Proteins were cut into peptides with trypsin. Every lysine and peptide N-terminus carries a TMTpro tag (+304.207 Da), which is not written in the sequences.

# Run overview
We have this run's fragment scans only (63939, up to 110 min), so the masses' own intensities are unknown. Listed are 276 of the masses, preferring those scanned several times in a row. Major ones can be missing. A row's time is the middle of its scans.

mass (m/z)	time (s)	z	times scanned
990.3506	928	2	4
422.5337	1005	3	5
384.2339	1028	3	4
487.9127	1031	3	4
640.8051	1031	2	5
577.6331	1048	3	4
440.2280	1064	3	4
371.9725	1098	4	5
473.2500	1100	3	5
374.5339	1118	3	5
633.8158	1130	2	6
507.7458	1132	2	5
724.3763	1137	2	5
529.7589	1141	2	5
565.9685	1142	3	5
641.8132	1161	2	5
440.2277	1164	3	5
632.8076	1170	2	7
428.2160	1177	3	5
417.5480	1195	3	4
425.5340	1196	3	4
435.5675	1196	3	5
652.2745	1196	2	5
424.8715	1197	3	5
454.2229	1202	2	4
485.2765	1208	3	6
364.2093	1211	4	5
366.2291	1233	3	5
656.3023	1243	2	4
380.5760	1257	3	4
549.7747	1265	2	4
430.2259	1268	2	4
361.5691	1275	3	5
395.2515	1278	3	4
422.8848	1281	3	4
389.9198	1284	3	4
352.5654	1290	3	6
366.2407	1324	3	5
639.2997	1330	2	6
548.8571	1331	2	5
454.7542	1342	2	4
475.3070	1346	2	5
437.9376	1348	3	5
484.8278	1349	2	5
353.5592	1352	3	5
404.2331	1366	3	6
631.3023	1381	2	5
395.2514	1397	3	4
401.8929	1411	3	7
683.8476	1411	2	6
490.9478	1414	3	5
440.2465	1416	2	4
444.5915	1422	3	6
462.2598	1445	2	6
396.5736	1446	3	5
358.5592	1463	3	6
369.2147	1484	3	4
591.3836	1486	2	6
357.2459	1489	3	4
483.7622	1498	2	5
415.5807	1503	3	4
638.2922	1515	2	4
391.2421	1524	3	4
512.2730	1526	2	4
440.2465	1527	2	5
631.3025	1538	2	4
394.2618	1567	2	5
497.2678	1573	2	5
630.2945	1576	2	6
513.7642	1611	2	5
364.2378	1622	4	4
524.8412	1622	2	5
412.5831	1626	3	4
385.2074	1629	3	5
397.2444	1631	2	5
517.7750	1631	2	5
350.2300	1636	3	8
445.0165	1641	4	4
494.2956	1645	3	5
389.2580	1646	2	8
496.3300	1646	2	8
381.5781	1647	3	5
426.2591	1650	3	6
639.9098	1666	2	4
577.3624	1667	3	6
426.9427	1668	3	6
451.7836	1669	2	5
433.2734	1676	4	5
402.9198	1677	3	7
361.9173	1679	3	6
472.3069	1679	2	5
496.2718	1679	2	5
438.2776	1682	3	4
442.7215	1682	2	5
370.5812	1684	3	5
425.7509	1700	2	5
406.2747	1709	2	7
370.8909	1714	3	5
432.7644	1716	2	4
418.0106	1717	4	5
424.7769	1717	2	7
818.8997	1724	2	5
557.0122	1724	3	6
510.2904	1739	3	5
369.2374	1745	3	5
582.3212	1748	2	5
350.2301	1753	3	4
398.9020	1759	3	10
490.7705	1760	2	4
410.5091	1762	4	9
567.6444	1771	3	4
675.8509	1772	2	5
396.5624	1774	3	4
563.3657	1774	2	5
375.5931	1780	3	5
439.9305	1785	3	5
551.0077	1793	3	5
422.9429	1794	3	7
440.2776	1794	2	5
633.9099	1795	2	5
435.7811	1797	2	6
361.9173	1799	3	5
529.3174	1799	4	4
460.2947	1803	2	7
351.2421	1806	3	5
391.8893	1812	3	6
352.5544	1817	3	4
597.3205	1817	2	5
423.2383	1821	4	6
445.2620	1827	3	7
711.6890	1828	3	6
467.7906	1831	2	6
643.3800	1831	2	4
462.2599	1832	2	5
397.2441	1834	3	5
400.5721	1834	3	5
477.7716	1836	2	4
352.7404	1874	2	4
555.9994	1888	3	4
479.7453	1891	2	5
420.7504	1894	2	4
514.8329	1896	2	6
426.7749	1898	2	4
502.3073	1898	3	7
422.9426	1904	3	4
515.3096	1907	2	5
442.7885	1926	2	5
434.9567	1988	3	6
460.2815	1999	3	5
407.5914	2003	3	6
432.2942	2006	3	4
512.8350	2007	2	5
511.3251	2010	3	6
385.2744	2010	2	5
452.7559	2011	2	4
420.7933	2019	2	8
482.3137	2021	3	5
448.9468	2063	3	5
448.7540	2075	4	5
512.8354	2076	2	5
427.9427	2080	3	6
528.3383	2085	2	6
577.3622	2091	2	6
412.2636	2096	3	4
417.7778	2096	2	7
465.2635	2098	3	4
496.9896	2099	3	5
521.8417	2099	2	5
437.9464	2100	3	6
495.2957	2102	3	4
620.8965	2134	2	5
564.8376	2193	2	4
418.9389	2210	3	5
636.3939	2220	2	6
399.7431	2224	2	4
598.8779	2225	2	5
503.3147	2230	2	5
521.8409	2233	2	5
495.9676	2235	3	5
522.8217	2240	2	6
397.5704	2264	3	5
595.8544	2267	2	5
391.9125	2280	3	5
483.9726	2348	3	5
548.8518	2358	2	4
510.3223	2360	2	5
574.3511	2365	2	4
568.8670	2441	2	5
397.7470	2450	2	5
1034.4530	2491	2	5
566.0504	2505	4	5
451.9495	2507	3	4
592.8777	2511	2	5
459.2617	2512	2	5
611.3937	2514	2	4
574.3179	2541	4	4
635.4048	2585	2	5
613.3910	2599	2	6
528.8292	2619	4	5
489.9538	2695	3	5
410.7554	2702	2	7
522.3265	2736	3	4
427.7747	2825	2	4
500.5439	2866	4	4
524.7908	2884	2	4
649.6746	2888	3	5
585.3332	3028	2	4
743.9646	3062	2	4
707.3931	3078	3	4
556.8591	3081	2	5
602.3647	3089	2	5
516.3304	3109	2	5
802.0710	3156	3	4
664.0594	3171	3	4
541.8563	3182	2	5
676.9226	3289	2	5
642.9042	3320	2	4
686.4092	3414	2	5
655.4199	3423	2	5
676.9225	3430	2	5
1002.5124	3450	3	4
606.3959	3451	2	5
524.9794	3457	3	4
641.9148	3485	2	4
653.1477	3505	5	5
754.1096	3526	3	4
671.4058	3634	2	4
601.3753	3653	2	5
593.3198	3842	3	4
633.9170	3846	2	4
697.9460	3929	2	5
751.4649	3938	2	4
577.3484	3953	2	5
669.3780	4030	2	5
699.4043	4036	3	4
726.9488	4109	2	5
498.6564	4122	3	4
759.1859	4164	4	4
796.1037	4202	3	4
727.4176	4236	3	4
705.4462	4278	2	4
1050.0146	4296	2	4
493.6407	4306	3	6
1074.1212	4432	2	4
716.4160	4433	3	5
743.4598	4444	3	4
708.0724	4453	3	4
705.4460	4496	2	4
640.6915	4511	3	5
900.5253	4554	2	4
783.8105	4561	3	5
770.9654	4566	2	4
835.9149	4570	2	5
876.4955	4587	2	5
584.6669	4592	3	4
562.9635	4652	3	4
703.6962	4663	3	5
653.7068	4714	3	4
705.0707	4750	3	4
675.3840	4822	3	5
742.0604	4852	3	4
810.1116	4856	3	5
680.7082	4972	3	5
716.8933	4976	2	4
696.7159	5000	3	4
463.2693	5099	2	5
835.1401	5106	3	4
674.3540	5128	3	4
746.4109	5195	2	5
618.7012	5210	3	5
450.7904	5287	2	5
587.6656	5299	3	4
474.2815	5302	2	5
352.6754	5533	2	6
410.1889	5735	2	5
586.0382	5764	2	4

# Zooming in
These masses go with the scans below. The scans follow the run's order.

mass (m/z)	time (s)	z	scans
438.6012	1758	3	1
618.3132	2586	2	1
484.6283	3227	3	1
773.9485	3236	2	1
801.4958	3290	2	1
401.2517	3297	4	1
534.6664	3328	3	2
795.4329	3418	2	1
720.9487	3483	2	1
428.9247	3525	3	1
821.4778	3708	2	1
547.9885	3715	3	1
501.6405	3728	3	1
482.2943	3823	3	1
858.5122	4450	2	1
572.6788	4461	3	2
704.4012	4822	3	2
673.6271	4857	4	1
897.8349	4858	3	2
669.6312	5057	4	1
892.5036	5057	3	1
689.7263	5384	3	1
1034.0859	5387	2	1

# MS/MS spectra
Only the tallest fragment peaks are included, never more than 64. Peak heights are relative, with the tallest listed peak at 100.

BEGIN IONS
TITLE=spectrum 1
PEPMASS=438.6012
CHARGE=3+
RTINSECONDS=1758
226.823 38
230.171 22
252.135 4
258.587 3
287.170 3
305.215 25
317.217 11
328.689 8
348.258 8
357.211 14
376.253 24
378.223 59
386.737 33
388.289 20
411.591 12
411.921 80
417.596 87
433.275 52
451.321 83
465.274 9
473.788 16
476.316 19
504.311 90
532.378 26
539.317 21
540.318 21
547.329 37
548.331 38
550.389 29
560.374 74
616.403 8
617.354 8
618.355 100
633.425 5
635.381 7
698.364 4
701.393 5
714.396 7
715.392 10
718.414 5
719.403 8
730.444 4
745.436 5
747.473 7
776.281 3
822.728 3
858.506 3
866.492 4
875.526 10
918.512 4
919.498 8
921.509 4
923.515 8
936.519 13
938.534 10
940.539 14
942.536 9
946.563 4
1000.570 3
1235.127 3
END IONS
Marked peaks: none made
Peptide candidates: no reliable match

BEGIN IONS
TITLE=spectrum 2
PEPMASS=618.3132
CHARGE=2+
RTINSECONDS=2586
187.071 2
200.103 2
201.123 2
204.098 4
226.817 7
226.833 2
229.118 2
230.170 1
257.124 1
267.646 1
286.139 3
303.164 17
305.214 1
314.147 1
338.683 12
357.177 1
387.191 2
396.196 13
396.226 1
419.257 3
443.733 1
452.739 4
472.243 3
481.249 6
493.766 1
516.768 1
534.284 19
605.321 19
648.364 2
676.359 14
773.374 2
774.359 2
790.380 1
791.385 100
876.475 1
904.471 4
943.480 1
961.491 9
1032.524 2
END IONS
Marked peaks:
| m/z | ion |
|---|---|
| 204.098 | y3 +AGG |
| 419.257 | b1 +N |
| 534.284 | b2 +D |
| 605.321 | b3 +A |
| 676.359 | b4 +A |
| 791.385 | b5 +D |
| 904.471 | b6 +L |
| 961.491 | b7 +G |
| 1032.524 | b8 +A |
| 257.124 | y4-H2O |
| 773.374 | b5-H2O |
| 774.359 | b5-NH3 |
| 943.480 | b7-H2O |
| 648.364 | a4 |
| 876.475 | a6 |
| 187.071 | internal DA |
| 200.103 | internal GAA |
| 201.123 | internal DL-CO |
| 229.118 | internal DL |
| 286.139 | internal DLG |
| 357.177 | internal ADLG |
| 305.214 | tag ion |
Peptide candidates:
- NDAADLGAAGG, probability 99%

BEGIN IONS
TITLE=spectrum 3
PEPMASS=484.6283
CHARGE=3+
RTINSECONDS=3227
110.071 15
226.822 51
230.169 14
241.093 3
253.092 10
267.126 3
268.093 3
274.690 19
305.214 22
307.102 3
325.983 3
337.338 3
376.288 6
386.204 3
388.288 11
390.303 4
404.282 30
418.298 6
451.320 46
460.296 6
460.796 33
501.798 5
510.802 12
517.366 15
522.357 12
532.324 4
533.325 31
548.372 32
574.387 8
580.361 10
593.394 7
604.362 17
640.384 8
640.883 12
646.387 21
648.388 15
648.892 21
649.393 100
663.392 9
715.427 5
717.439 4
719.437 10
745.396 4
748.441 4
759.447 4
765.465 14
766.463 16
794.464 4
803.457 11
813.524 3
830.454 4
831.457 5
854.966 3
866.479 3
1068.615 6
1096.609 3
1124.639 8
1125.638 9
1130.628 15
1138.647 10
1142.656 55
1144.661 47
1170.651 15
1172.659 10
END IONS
Marked peaks:
| m/z | ion |
|---|---|
| 451.320 | y1 +K |
| 548.372 | y2 +P |
| 274.690 | y2(2+) |
| 404.282 | b1 +V |
| 517.366 | b2 +L |
| 574.387 | b3 +G |
| 803.457 | b5 +ND |
| 376.288 | a1 |
| 305.214 | tag ion |
Peptide candidates:
- VLGNDTPK, probability 98%

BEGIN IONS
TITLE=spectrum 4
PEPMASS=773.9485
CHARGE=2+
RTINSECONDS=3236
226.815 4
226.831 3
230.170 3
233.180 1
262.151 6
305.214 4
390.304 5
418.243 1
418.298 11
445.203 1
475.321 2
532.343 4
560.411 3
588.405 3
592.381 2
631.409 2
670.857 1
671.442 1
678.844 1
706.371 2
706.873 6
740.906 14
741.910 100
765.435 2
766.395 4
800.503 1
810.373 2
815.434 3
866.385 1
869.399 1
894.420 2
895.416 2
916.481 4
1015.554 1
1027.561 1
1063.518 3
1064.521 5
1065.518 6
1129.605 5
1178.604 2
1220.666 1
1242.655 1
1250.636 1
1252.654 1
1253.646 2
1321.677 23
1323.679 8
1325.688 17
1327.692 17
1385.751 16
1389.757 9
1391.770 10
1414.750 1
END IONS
Marked peaks:
| m/z | ion |
|---|---|
| 418.243 | y4 |
| 815.434 | y9 |
| 916.481 | y10 +T |
| 1015.554 | y11 +V |
| 1129.605 | y12 +N |
| 418.298 | b1 +L |
| 532.343 | b2 +N |
| 631.409 | b3 +V |
| 390.304 | a1 |
| 765.435 | precursor-NH3(2+) |
| 305.214 | tag ion |
Peptide candidates:
- LNVTGPATASGVR, probability 75%
- another sequence or form, probability 25%

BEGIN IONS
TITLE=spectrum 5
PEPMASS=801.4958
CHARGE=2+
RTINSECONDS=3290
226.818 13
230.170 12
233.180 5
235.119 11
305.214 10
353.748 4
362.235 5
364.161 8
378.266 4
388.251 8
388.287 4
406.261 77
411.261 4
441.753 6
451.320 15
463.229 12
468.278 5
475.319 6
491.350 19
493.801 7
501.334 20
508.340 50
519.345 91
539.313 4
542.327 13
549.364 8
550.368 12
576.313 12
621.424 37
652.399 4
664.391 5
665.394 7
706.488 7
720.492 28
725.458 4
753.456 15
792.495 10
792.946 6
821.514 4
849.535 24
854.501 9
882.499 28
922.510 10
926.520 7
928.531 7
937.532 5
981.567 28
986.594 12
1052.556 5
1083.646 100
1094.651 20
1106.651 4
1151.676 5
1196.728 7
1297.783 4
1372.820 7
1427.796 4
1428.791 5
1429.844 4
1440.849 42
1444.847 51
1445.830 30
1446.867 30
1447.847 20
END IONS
Marked peaks:
| m/z | ion |
|---|---|
| 451.320 | y1 +K |
| 508.340 | y2 +G |
| 621.424 | y3 +I |
| 720.492 | y4 +V |
| 849.535 | y5 +E |
| 986.594 | y6 +H |
| 493.801 | y6(2+) |
| 1083.646 | y7 +P |
| 542.327 | y7(2+) |
| 1196.728 | y8 +I |
| 406.261 | b1 +T |
| 519.345 | b2 +I |
| 753.456 | b4 +PH |
| 882.499 | b5 +E |
| 441.753 | b5(2+) |
| 981.567 | b6 +V |
| 1094.651 | b7 +I |
| 1151.676 | b8 +G |
| 501.334 | b2-H2O |
| 378.266 | a1 |
| 491.350 | a2 |
| 725.458 | a4 |
| 854.501 | a5 |
| 792.495 | precursor-H2O(2+) |
| 235.119 | internal PH |
| 364.161 | internal PHE |
| 463.229 | internal PHEV |
| 576.313 | internal PHEVI |
| 305.214 | tag ion |
Peptide candidates:
- TIPHEVIGK, probability 99%

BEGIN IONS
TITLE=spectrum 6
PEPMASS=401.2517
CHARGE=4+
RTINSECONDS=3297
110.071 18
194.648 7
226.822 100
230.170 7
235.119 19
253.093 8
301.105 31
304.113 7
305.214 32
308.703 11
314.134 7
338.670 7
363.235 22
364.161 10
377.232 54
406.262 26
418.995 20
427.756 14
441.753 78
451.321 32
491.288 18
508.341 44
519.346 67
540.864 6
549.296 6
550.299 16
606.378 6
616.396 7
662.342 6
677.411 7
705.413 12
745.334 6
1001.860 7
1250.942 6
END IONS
Same neutral mass as scan 5, in a different charge state and at about the same time. The peaks in common include that scan's b1, b2, b5(2+), y1 and y2.
Marked peaks:
| m/z | ion |
|---|---|
| 451.321 | y1 +K |
| 508.341 | y2 +G |
| 406.262 | b1 +T |
| 519.346 | b2 +I |
| 616.396 | b3 +P |
| 377.232 | b4(2+) +H |
| 441.753 | b5(2+) +E |
| 491.288 | b6(2+) +V |
| 235.119 | internal PH |
| 364.161 | internal PHE |
| 110.071 | imm H |
| 305.214 | tag ion |
Peptide candidates:
- TIPHEVIGK, probability 99%

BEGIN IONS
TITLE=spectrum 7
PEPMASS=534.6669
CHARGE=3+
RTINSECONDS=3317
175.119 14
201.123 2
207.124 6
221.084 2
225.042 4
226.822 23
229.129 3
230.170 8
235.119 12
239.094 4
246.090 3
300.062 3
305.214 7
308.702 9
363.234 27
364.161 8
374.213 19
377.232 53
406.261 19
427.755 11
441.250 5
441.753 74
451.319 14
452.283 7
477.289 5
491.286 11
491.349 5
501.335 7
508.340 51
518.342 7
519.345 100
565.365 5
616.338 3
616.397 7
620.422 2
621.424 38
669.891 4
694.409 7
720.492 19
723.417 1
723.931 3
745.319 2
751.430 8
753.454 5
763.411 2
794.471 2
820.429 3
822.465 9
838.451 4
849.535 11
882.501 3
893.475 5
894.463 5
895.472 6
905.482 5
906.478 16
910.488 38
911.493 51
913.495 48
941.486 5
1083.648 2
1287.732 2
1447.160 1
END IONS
The same neutral mass as scan 6, at another charge and at about the same time. Recurring here: that scan's b1, b2, b3, b4(2+), b5(2+), b6(2+), y1 and y2.
Marked peaks:
| m/z | ion |
|---|---|
| 451.319 | y1 +K |
| 508.340 | y2 +G |
| 621.424 | y3 +I |
| 720.492 | y4 +V |
| 849.535 | y5 +E |
| 1083.648 | y7 +PH |
| 406.261 | b1 +T |
| 519.345 | b2 +I |
| 616.397 | b3 +P |
| 753.454 | b4 +H |
| 377.232 | b4(2+) |
| 882.501 | b5 +E |
| 441.753 | b5(2+) |
| 491.286 | b6(2+) +V |
| 501.335 | b2-H2O |
| 491.349 | a2 |
| 207.124 | internal PH-CO |
| 235.119 | internal PH |
| 364.161 | internal PHE |
| 305.214 | tag ion |
Peptide candidates:
- TIPHEVIGK, probability 99%
Probable second peptide in the scan: FLEGAAR [z=2] - y1 175.119, y4 374.213, b2 565.365, y6 616.338, b3 694.409, b4 751.430, b5 822.465

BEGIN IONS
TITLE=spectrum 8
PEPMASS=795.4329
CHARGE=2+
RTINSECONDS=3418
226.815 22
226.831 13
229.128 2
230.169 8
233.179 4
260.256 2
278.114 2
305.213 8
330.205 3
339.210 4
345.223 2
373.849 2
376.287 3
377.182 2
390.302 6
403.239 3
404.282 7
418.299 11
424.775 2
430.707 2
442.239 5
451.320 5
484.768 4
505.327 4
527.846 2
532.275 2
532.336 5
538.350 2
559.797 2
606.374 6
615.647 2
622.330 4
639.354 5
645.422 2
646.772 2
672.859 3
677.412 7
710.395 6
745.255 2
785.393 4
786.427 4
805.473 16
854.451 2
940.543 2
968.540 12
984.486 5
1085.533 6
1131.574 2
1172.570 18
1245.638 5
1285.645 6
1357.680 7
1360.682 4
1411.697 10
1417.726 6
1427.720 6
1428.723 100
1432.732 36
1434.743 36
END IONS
Marked peaks:
| m/z | ion |
|---|---|
| 345.223 | y3 +VAR |
| 622.330 | y5 +YN |
| 785.393 | y6 +Y |
| 984.486 | y8 +AQ |
| 1085.533 | y9 +T |
| 1172.570 | y10 +S |
| 418.299 | b1 +L |
| 505.327 | b2 +S |
| 606.374 | b3 +T |
| 677.412 | b4 +A |
| 805.473 | b5 +Q |
| 968.540 | b6 +Y |
| 1245.638 | b8 +YN |
| 229.128 | y2-NH3 |
| 442.239 | y4-NH3 |
| 390.302 | a1 |
| 940.543 | a6 |
| 786.427 | precursor-H2O(2+) |
| 377.182 | internal YNV |
| 305.213 | tag ion |
Peptide candidates:
- LSTAQYYNVAR, probability 99%

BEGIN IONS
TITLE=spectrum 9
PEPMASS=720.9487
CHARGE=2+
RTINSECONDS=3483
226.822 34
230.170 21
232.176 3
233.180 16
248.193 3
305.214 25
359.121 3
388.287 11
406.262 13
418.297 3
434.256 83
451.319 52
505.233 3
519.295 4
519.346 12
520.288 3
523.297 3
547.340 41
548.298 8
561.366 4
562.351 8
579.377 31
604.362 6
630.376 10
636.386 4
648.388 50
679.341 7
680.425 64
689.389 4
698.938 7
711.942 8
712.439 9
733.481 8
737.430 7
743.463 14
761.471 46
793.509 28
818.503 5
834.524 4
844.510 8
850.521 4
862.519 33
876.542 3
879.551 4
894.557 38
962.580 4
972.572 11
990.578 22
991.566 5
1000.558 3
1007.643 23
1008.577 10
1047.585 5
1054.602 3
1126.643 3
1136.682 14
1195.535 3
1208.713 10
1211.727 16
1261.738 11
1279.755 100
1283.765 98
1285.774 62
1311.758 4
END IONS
Marked peaks:
| m/z | ion |
|---|---|
| 451.319 | y1 +K |
| 579.377 | y2 +Q |
| 680.425 | y3 +T |
| 793.509 | y4 +L |
| 894.557 | y5 +T |
| 1007.643 | y6 +I |
| 434.256 | b1 +E |
| 547.340 | b2 +I |
| 648.388 | b3 +T |
| 761.471 | b4 +L |
| 862.519 | b5 +T |
| 990.578 | b6 +Q |
| 561.366 | y2-H2O |
| 562.351 | y2-NH3 |
| 876.542 | y5-H2O |
| 630.376 | b3-H2O |
| 743.463 | b4-H2O |
| 844.510 | b5-H2O |
| 972.572 | b6-H2O |
| 406.262 | a1 |
| 519.346 | a2 |
| 733.481 | a4 |
| 834.524 | a5 |
| 962.580 | a6 |
| 711.942 | precursor-H2O(2+) |
| 712.439 | precursor-NH3(2+) |
| 305.214 | tag ion |
Peptide candidates:
- EITLTQK, probability 99%

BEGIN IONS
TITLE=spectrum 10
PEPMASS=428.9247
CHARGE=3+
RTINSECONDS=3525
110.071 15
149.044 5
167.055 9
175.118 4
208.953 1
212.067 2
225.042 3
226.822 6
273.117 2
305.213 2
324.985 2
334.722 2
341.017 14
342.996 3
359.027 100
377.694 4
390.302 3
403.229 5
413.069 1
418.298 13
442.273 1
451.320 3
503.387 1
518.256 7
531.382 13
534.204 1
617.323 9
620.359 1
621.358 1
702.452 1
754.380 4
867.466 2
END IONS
Marked peaks:
| m/z | ion |
|---|---|
| 175.118 | y1 +R |
| 403.229 | y3 +ID |
| 518.256 | y4 +D |
| 617.323 | y5 +V |
| 754.380 | y6 +H |
| 377.694 | y6(2+) |
| 867.466 | y7 +I |
| 418.298 | b1 +I |
| 531.382 | b2 +I |
| 334.722 | b3(2+) +H |
| 273.117 | y2-NH3 |
| 390.302 | a1 |
| 503.387 | a2 |
| 110.071 | imm H |
| 305.213 | tag ion |
Peptide candidates:
- IIHVDIDR, probability 99%

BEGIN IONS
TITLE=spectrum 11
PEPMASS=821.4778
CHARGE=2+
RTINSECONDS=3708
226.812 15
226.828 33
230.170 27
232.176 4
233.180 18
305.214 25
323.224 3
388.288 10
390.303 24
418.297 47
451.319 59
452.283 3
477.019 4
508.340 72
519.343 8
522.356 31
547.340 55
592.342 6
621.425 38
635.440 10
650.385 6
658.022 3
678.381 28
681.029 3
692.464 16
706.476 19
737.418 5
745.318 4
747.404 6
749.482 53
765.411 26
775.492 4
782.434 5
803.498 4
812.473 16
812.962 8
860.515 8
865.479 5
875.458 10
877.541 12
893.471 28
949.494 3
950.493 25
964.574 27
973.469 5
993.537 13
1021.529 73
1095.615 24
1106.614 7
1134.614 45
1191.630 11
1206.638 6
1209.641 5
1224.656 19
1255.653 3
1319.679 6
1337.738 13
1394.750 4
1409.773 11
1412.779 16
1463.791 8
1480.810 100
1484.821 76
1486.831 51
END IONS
Marked peaks:
| m/z | ion |
|---|---|
| 451.319 | y1 +K |
| 508.340 | y2 +G |
| 621.425 | y3 +I |
| 692.464 | y4 +A |
| 749.482 | y5 +G |
| 877.541 | y6 +Q |
| 964.574 | y7 +S |
| 1095.615 | y8 +M |
| 1224.656 | y9 +E |
| 418.297 | b1 +L |
| 547.340 | b2 +E |
| 678.381 | b3 +M |
| 765.411 | b4 +S |
| 893.471 | b5 +Q |
| 950.493 | b6 +G |
| 1021.529 | b7 +A |
| 1134.614 | b8 +I |
| 1191.630 | b9 +G |
| 860.515 | y6-NH3 |
| 1206.638 | y9-H2O |
| 747.404 | b4-H2O |
| 875.458 | b5-H2O |
| 390.303 | a1 |
| 519.343 | a2 |
| 650.385 | a3 |
| 737.418 | a4 |
| 865.479 | a5 |
| 993.537 | a7 |
| 1106.614 | a8 |
| 812.473 | precursor-H2O(2+) |
| 812.962 | precursor-NH3(2+) |
| 305.214 | tag ion |
Peptide candidates:
- LEMSQGAIGK, probability 99%

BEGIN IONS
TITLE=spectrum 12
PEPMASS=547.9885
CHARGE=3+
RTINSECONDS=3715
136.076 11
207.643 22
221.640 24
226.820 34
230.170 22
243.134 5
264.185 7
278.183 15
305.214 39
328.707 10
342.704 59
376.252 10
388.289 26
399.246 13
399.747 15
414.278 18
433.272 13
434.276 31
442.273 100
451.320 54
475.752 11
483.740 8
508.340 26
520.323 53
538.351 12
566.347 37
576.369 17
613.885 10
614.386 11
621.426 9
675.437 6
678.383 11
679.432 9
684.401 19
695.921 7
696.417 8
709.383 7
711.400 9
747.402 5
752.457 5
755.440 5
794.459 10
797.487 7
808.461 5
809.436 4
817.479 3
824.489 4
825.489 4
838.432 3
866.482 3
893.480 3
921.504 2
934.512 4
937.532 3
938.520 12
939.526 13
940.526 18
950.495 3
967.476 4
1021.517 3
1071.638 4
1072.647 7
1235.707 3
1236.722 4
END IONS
The same neutral mass as scan 11, at another charge and at about the same time. Recurring here: scan 11's b3, b5, b6, y1, y2 and y3.
Marked peaks:
| m/z | ion |
|---|---|
| 451.320 | y1 +K |
| 508.340 | y2 +G |
| 621.426 | y3 +I |
| 678.383 | b3 +LEM |
| 893.480 | b5 +SQ |
| 950.495 | b6 +G |
| 675.437 | y4-NH3 |
| 747.402 | b4-H2O |
| 305.214 | tag ion |
Peptide candidates:
- LEMSQGAIGK, probability 90%
Probable second peptide in the scan: HLELYKDIDK [z=4] - y2 566.347, y3 679.432, b3 684.401, y4 794.459, b4 797.487

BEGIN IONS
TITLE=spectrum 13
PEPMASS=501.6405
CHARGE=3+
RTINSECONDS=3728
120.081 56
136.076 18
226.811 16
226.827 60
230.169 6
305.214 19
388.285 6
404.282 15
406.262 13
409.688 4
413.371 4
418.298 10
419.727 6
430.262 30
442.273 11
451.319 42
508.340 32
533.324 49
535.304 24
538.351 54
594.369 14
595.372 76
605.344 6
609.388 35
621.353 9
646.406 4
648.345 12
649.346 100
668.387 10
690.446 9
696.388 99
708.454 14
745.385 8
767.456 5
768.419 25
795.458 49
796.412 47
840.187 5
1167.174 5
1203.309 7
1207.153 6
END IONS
Marked peaks:
| m/z | ion |
|---|---|
| 451.319 | y1 +K |
| 538.351 | y2 +S |
| 609.388 | y3 +A |
| 708.454 | y4 +V |
| 404.282 | b1 +V |
| 533.324 | b2 +E |
| 696.388 | b3 +Y |
| 795.458 | b4 +V |
| 690.446 | y4-H2O |
| 668.387 | a3 |
| 767.456 | a4 |
| 136.076 | imm Y |
| 305.214 | tag ion |
Peptide candidates:
- VEYVVASK, probability 99%

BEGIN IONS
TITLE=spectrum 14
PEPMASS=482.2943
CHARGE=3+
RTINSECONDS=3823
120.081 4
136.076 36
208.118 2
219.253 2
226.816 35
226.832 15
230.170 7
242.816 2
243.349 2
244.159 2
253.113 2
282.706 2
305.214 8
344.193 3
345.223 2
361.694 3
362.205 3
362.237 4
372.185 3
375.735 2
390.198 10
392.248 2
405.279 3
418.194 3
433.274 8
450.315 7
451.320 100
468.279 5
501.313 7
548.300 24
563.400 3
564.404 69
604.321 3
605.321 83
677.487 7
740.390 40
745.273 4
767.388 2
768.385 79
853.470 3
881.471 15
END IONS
Marked peaks:
| m/z | ion |
|---|---|
| 451.320 | y1 +K |
| 564.404 | y2 +L |
| 282.706 | y2(2+) |
| 677.487 | y3 +L |
| 362.237 | b1 +G |
| 433.274 | b2 +A |
| 548.300 | b3 +D |
| 605.321 | b4 +G |
| 768.385 | b5 +Y |
| 881.471 | b6 +L |
| 405.279 | a2 |
| 740.390 | a5 |
| 853.470 | a6 |
| 136.076 | imm Y |
| 305.214 | tag ion |
Peptide candidates:
- GADGYLLK, probability 99%

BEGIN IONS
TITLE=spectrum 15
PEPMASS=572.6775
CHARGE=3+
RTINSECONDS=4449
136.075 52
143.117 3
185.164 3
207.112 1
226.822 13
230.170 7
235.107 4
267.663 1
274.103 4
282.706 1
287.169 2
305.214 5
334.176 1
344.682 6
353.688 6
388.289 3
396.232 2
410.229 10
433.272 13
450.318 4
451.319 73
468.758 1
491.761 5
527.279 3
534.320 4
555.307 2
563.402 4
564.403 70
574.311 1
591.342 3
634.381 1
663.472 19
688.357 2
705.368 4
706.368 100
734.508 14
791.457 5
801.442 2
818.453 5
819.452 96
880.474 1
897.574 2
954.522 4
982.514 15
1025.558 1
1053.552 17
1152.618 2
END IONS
Marked peaks:
| m/z | ion |
|---|---|
| 451.319 | y1 +K |
| 564.403 | y2 +L |
| 282.706 | y2(2+) |
| 663.472 | y3 +V |
| 734.508 | y4 +A |
| 897.574 | y5 +Y |
| 433.272 | b1 +Q |
| 534.320 | b2 +T |
| 591.342 | b3 +G |
| 706.368 | b4 +D |
| 819.452 | b5 +L |
| 982.514 | b6 +Y |
| 1053.552 | b7 +A |
| 1152.618 | b8 +V |
| 574.311 | b3-NH3 |
| 688.357 | b4-H2O |
| 801.442 | b5-H2O |
| 791.457 | a5 |
| 954.522 | a6 |
| 1025.558 | a7 |
| 207.112 | internal YA-CO |
| 235.107 | internal YA |
| 274.103 | internal TGD |
| 334.176 | internal YAV |
| 136.075 | imm Y |
| 305.214 | tag ion |
Peptide candidates:
- QTGDLYAVLK, probability 99%

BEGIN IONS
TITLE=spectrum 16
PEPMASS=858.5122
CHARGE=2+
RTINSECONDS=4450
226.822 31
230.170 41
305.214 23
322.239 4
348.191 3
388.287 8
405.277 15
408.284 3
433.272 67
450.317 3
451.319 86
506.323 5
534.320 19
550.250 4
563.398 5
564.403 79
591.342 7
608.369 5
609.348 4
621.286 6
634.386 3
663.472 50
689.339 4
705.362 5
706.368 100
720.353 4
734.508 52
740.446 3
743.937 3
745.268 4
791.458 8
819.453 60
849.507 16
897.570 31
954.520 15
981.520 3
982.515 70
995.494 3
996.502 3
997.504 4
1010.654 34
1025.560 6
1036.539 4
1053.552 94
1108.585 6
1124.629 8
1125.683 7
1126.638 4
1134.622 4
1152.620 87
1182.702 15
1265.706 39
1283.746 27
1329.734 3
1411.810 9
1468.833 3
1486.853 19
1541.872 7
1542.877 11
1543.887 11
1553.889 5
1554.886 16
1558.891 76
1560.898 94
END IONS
Same neutral mass as scan 15, at another charge and at about the same time. The peaks in common include that scan's b6, b7, b8, y1, y2, y3, y4 and y5.
Marked peaks:
| m/z | ion |
|---|---|
| 451.319 | y1 +K |
| 564.403 | y2 +L |
| 663.472 | y3 +V |
| 734.508 | y4 +A |
| 897.570 | y5 +Y |
| 1010.654 | y6 +L |
| 1125.683 | y7 +D |
| 1182.702 | y8 +G |
| 1283.746 | y9 +T |
| 433.272 | b1 +Q |
| 534.320 | b2 +T |
| 591.342 | b3 +G |
| 706.368 | b4 +D |
| 819.453 | b5 +L |
| 982.515 | b6 +Y |
| 1053.552 | b7 +A |
| 1152.620 | b8 +V |
| 1265.706 | b9 +L |
| 689.339 | b4-NH3 |
| 405.277 | a1 |
| 506.323 | a2 |
| 791.458 | a5 |
| 954.520 | a6 |
| 1025.560 | a7 |
| 1124.629 | a8 |
| 849.507 | precursor-H2O(2+) |
| 348.191 | internal LYA |
| 305.214 | tag ion |
Peptide candidates:
- QTGDLYAVLK, probability 99%

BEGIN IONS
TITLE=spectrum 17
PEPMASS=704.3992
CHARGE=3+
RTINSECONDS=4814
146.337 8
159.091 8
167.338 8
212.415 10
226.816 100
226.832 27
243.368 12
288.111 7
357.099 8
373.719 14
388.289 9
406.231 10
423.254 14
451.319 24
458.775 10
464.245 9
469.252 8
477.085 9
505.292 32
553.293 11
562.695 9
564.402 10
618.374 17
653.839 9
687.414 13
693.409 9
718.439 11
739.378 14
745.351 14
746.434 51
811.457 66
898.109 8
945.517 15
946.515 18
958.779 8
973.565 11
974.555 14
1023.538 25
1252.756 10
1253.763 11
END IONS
Marked peaks:
| m/z | ion |
|---|---|
| 811.457 | y7 |
| 406.231 | y7(2+) |
| 1023.538 | y9 +PD |
| 505.292 | b2 +AE |
| 618.374 | b3 +L |
| 746.434 | b4 +Q |
| 973.565 | b7 +VAG |
| 718.439 | a4 |
| 469.252 | internal ALHF |
Peptide candidates:
- AELQVAGIPDPAALHFR picked at isotope +2, probability 90%

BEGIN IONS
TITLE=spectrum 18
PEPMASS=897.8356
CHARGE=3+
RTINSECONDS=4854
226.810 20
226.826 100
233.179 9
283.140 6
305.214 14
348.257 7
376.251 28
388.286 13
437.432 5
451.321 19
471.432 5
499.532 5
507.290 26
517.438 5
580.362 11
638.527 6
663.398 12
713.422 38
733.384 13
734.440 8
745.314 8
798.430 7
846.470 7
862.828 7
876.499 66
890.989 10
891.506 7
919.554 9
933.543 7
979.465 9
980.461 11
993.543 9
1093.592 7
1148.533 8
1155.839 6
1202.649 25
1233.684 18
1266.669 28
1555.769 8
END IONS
Marked peaks:
| m/z | ion |
|---|---|
| 451.321 | y1 +K |
| 580.362 | y2 +E |
| 798.430 | y4 +AM[Oxidation] |
| 1266.669 | y8 |
| 376.251 | b1 +A |
| 507.290 | b2 +M |
| 733.384 | b4 +PE |
| 846.470 | b5 +L |
| 993.543 | b6 +F |
| 713.422 | b7(2+) +K |
| 890.989 | b10(2+) +PEE |
| 663.398 | y3-CH4SO |
| 1202.649 | y8-CH4SO |
| 348.257 | a1 |
| 876.499 | precursor-CH4SO(3+) |
| 919.554 | internal PELFK |
| 305.214 | tag ion |
Peptide candidates:
- AMPELFKPEEIAM[Oxidation]EK, probability 99%

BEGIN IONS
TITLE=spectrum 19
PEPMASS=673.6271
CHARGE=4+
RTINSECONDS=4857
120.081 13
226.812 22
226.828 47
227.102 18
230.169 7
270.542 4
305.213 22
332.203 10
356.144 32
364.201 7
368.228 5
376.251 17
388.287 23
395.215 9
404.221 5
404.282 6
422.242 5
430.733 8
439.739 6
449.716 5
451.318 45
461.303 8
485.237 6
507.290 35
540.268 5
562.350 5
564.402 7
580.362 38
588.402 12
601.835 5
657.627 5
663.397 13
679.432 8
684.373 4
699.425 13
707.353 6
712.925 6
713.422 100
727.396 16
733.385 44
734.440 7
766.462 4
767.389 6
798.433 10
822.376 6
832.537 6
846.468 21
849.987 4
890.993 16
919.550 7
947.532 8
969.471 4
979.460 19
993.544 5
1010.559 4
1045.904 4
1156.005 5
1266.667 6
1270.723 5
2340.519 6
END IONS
Same neutral mass as scan 18, in a different charge state and at about the same time. The peaks in common include scan 18's b4, b5, b6, b7(2+), b10(2+), y1, y2 and y4.
Marked peaks:
| m/z | ion |
|---|---|
| 451.318 | y1 +K |
| 580.362 | y2 +E |
| 727.396 | y3 +M[Oxidation] |
| 364.201 | y3(2+) |
| 798.433 | y4 +A |
| 849.987 | y9(2+) |
| 376.251 | b1 +A |
| 507.290 | b2 +M |
| 733.385 | b4 +PE |
| 846.468 | b5 +L |
| 993.544 | b6 +F |
| 713.422 | b7(2+) +K |
| 890.993 | b10(2+) +PEE |
| 947.532 | b11(2+) +I |
| 562.350 | y2-H2O |
| 663.397 | y3-CH4SO |
| 332.203 | y3-CH4SO(2+) |
| 734.440 | y4-CH4SO |
| 657.627 | precursor-CH4SO(4+) |
| 227.102 | internal PE |
| 356.144 | internal PEE |
| 540.268 | internal PEEIA |
| 919.550 | internal PELFK |
| 120.081 | imm F |
| 305.213 | tag ion |
Peptide candidates:
- AMPELFKPEEIAM[Oxidation]EK, probability 99%

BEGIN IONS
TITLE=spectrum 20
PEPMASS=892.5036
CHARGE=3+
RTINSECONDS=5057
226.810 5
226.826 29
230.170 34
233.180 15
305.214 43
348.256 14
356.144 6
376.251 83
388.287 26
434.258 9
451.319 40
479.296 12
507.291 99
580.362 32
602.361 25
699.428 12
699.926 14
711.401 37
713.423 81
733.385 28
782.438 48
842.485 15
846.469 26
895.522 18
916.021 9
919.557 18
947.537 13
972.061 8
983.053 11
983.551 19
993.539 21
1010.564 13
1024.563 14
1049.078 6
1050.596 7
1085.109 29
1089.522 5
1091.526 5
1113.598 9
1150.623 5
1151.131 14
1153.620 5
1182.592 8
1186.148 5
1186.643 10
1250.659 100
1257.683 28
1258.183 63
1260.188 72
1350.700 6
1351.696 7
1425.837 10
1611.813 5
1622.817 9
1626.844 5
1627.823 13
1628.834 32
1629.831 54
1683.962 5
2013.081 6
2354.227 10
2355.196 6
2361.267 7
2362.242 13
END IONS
Relative to scan 19, this peptide measures about 15.99 Da lighter. Recurring here: scan 19's b2, b4, b5, b6, b7(2+), b11(2+), y1 and y2. Shifted by that mass: that scan's y3 to 711.401, y4 to 782.438.
Marked peaks:
| m/z | ion |
|---|---|
| 451.319 | y1 +K |
| 580.362 | y2 +E |
| 711.401 | y3 +M |
| 782.438 | y4 +A |
| 895.522 | y5 +I |
| 1024.563 | y6 +E |
| 1250.659 | y8 +PE |
| 972.061 | y11(2+) +LFK |
| 1085.109 | y13(2+) +PE |
| 1150.623 | y14(2+) +M |
| 376.251 | b1 +A |
| 507.291 | b2 +M |
| 733.385 | b4 +PE |
| 846.469 | b5 +L |
| 993.539 | b6 +F |
| 1425.837 | b7 +K |
| 713.423 | b7(2+) |
| 947.537 | b11(2+) |
| 983.053 | b12(2+) +A |
| 348.256 | a1 |
| 479.296 | a2 |
| 356.144 | internal PEE |
| 919.557 | internal PELFK |
| 305.214 | tag ion |
| 983.551 | b12(2+) isotope |
| 1151.131 | y14(2+) isotope |
Peptide candidates:
- AMPELFKPEEIAMEK, probability 99%

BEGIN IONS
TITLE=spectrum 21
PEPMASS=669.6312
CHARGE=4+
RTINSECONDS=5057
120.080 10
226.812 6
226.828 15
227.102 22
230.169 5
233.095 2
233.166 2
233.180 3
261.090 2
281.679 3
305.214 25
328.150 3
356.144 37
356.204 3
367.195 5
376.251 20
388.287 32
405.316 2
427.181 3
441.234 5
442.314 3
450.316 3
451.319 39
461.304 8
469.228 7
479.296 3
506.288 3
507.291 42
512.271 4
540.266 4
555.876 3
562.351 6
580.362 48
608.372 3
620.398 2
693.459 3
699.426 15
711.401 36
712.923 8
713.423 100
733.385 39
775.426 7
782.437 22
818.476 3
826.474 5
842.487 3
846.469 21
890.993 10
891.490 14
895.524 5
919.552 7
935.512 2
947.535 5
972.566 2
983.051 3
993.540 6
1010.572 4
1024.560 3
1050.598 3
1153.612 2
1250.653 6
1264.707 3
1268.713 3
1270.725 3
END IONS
The same neutral mass as scan 20, in a different charge state and at about the same time. The peaks in common include that scan's b12(2+), y1, y2, y3, y4, y5, y6 and y8.
Marked peaks:
| m/z | ion |
|---|---|
| 451.319 | y1 +K |
| 580.362 | y2 +E |
| 711.401 | y3 +M |
| 356.204 | y3(2+) |
| 782.437 | y4 +A |
| 895.524 | y5 +I |
| 1024.560 | y6 +E |
| 1153.612 | y7 +E |
| 1250.653 | y8 +P |
| 376.251 | b1 +A |
| 507.291 | b2 +M |
| 733.385 | b4 +PE |
| 846.469 | b5 +L |
| 993.540 | b6 +F |
| 713.423 | b7(2+) +K |
| 826.474 | b9(2+) +PE |
| 890.993 | b10(2+) +E |
| 947.535 | b11(2+) +I |
| 983.051 | b12(2+) +A |
| 562.351 | y2-H2O |
| 281.679 | y2-H2O(2+) |
| 479.296 | a2 |
| 818.476 | a5 |
| 227.102 | internal PE |
| 233.095 | internal ME-CO |
| 261.090 | internal ME |
| 356.144 | internal PEE |
| 469.228 | internal PEEI |
| 540.266 | internal PEEIA |
| 693.459 | internal LFK |
| 919.552 | internal PELFK |
| 120.080 | imm F |
| 305.214 | tag ion |
| 891.490 | b10(2+) isotope |
Peptide candidates:
- AMPELFKPEEIAMEK, probability 99%

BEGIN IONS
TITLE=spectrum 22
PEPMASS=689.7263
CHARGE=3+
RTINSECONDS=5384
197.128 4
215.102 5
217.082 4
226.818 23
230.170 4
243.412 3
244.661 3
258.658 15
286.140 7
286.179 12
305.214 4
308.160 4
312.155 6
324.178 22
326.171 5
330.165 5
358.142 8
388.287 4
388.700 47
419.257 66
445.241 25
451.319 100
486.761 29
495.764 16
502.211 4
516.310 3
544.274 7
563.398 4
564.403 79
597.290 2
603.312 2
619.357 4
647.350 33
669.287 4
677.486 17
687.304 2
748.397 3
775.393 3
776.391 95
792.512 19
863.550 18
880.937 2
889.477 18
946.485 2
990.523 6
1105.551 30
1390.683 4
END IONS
Marked peaks:
| m/z | ion |
|---|---|
| 451.319 | y1 +K |
| 564.403 | y2 +L |
| 677.486 | y3 +L |
| 792.512 | y4 +D |
| 863.550 | y5 +A |
| 419.257 | b1 +N |
| 516.310 | b2 +P |
| 647.350 | b3 +M |
| 776.391 | b4 +E |
| 889.477 | b5 +L |
| 990.523 | b6 +T |
| 1105.551 | b7 +D |
| 1390.683 | b10 +VAD |
| 619.357 | a3 |
| 748.397 | a4 |
| 215.102 | internal DV |
| 217.082 | internal TD |
| 286.140 | internal DVA |
| 312.155 | internal LTD-H2O |
| 330.165 | internal LTD |
| 358.142 | internal PME |
| 687.304 | internal PMELTD |
| 305.214 | tag ion |
Peptide candidates:
- NPMELTDVADLLK, probability 99%

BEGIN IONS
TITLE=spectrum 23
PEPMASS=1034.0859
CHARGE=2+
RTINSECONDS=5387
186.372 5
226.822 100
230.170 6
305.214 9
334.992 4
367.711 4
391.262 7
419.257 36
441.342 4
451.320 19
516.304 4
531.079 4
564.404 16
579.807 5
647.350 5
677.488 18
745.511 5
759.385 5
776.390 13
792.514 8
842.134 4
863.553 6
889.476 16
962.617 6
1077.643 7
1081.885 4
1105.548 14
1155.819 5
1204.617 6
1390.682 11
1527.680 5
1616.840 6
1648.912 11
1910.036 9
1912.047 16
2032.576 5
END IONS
Same neutral mass as scan 22, in a different charge state and at about the same time. Shared peaks include that scan's b5, b7, b10, y1, y2, y3, y4 and y5.
Marked peaks:
| m/z | ion |
|---|---|
| 451.320 | y1 +K |
| 564.404 | y2 +L |
| 677.488 | y3 +L |
| 792.514 | y4 +D |
| 863.553 | y5 +A |
| 962.617 | y6 +V |
| 1077.643 | y7 +D |
| 1648.912 | y12 |
| 419.257 | b1 +N |
| 516.304 | b2 +P |
| 647.350 | b3 +M |
| 776.390 | b4 +E |
| 889.476 | b5 +L |
| 1105.548 | b7 +TD |
| 1204.617 | b8 +V |
| 1390.682 | b10 +AD |
| 1616.840 | b12 +LL |
| 391.262 | a1 |
| 305.214 | tag ion |
Peptide candidates:
- NPMELTDVADLLK, probability 99%

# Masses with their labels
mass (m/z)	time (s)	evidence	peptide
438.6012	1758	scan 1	unlabelled
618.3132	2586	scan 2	NDAADLGAAGG
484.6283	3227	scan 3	VLGNDTPK
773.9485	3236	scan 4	LNVTGPATASGVR (uncertain)
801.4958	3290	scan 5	TIPHEVIGK
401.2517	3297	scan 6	TIPHEVIGK
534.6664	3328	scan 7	TIPHEVIGK
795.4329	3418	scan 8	LSTAQYYNVAR
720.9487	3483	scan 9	EITLTQK
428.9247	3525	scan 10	IIHVDIDR
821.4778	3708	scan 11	LEMSQGAIGK
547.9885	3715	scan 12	LEMSQGAIGK
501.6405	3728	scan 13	VEYVVASK
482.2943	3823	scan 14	GADGYLLK
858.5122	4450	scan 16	QTGDLYAVLK
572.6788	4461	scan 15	QTGDLYAVLK
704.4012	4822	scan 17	AELQVAGIPDPAALHFR picked at isotope +2
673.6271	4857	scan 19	AMPELFKPEEIAM[Oxidation]EK
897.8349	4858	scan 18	AMPELFKPEEIAM[Oxidation]EK
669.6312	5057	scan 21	AMPELFKPEEIAMEK
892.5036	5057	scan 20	AMPELFKPEEIAMEK
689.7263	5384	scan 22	NPMELTDVADLLK
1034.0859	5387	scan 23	NPMELTDVADLLK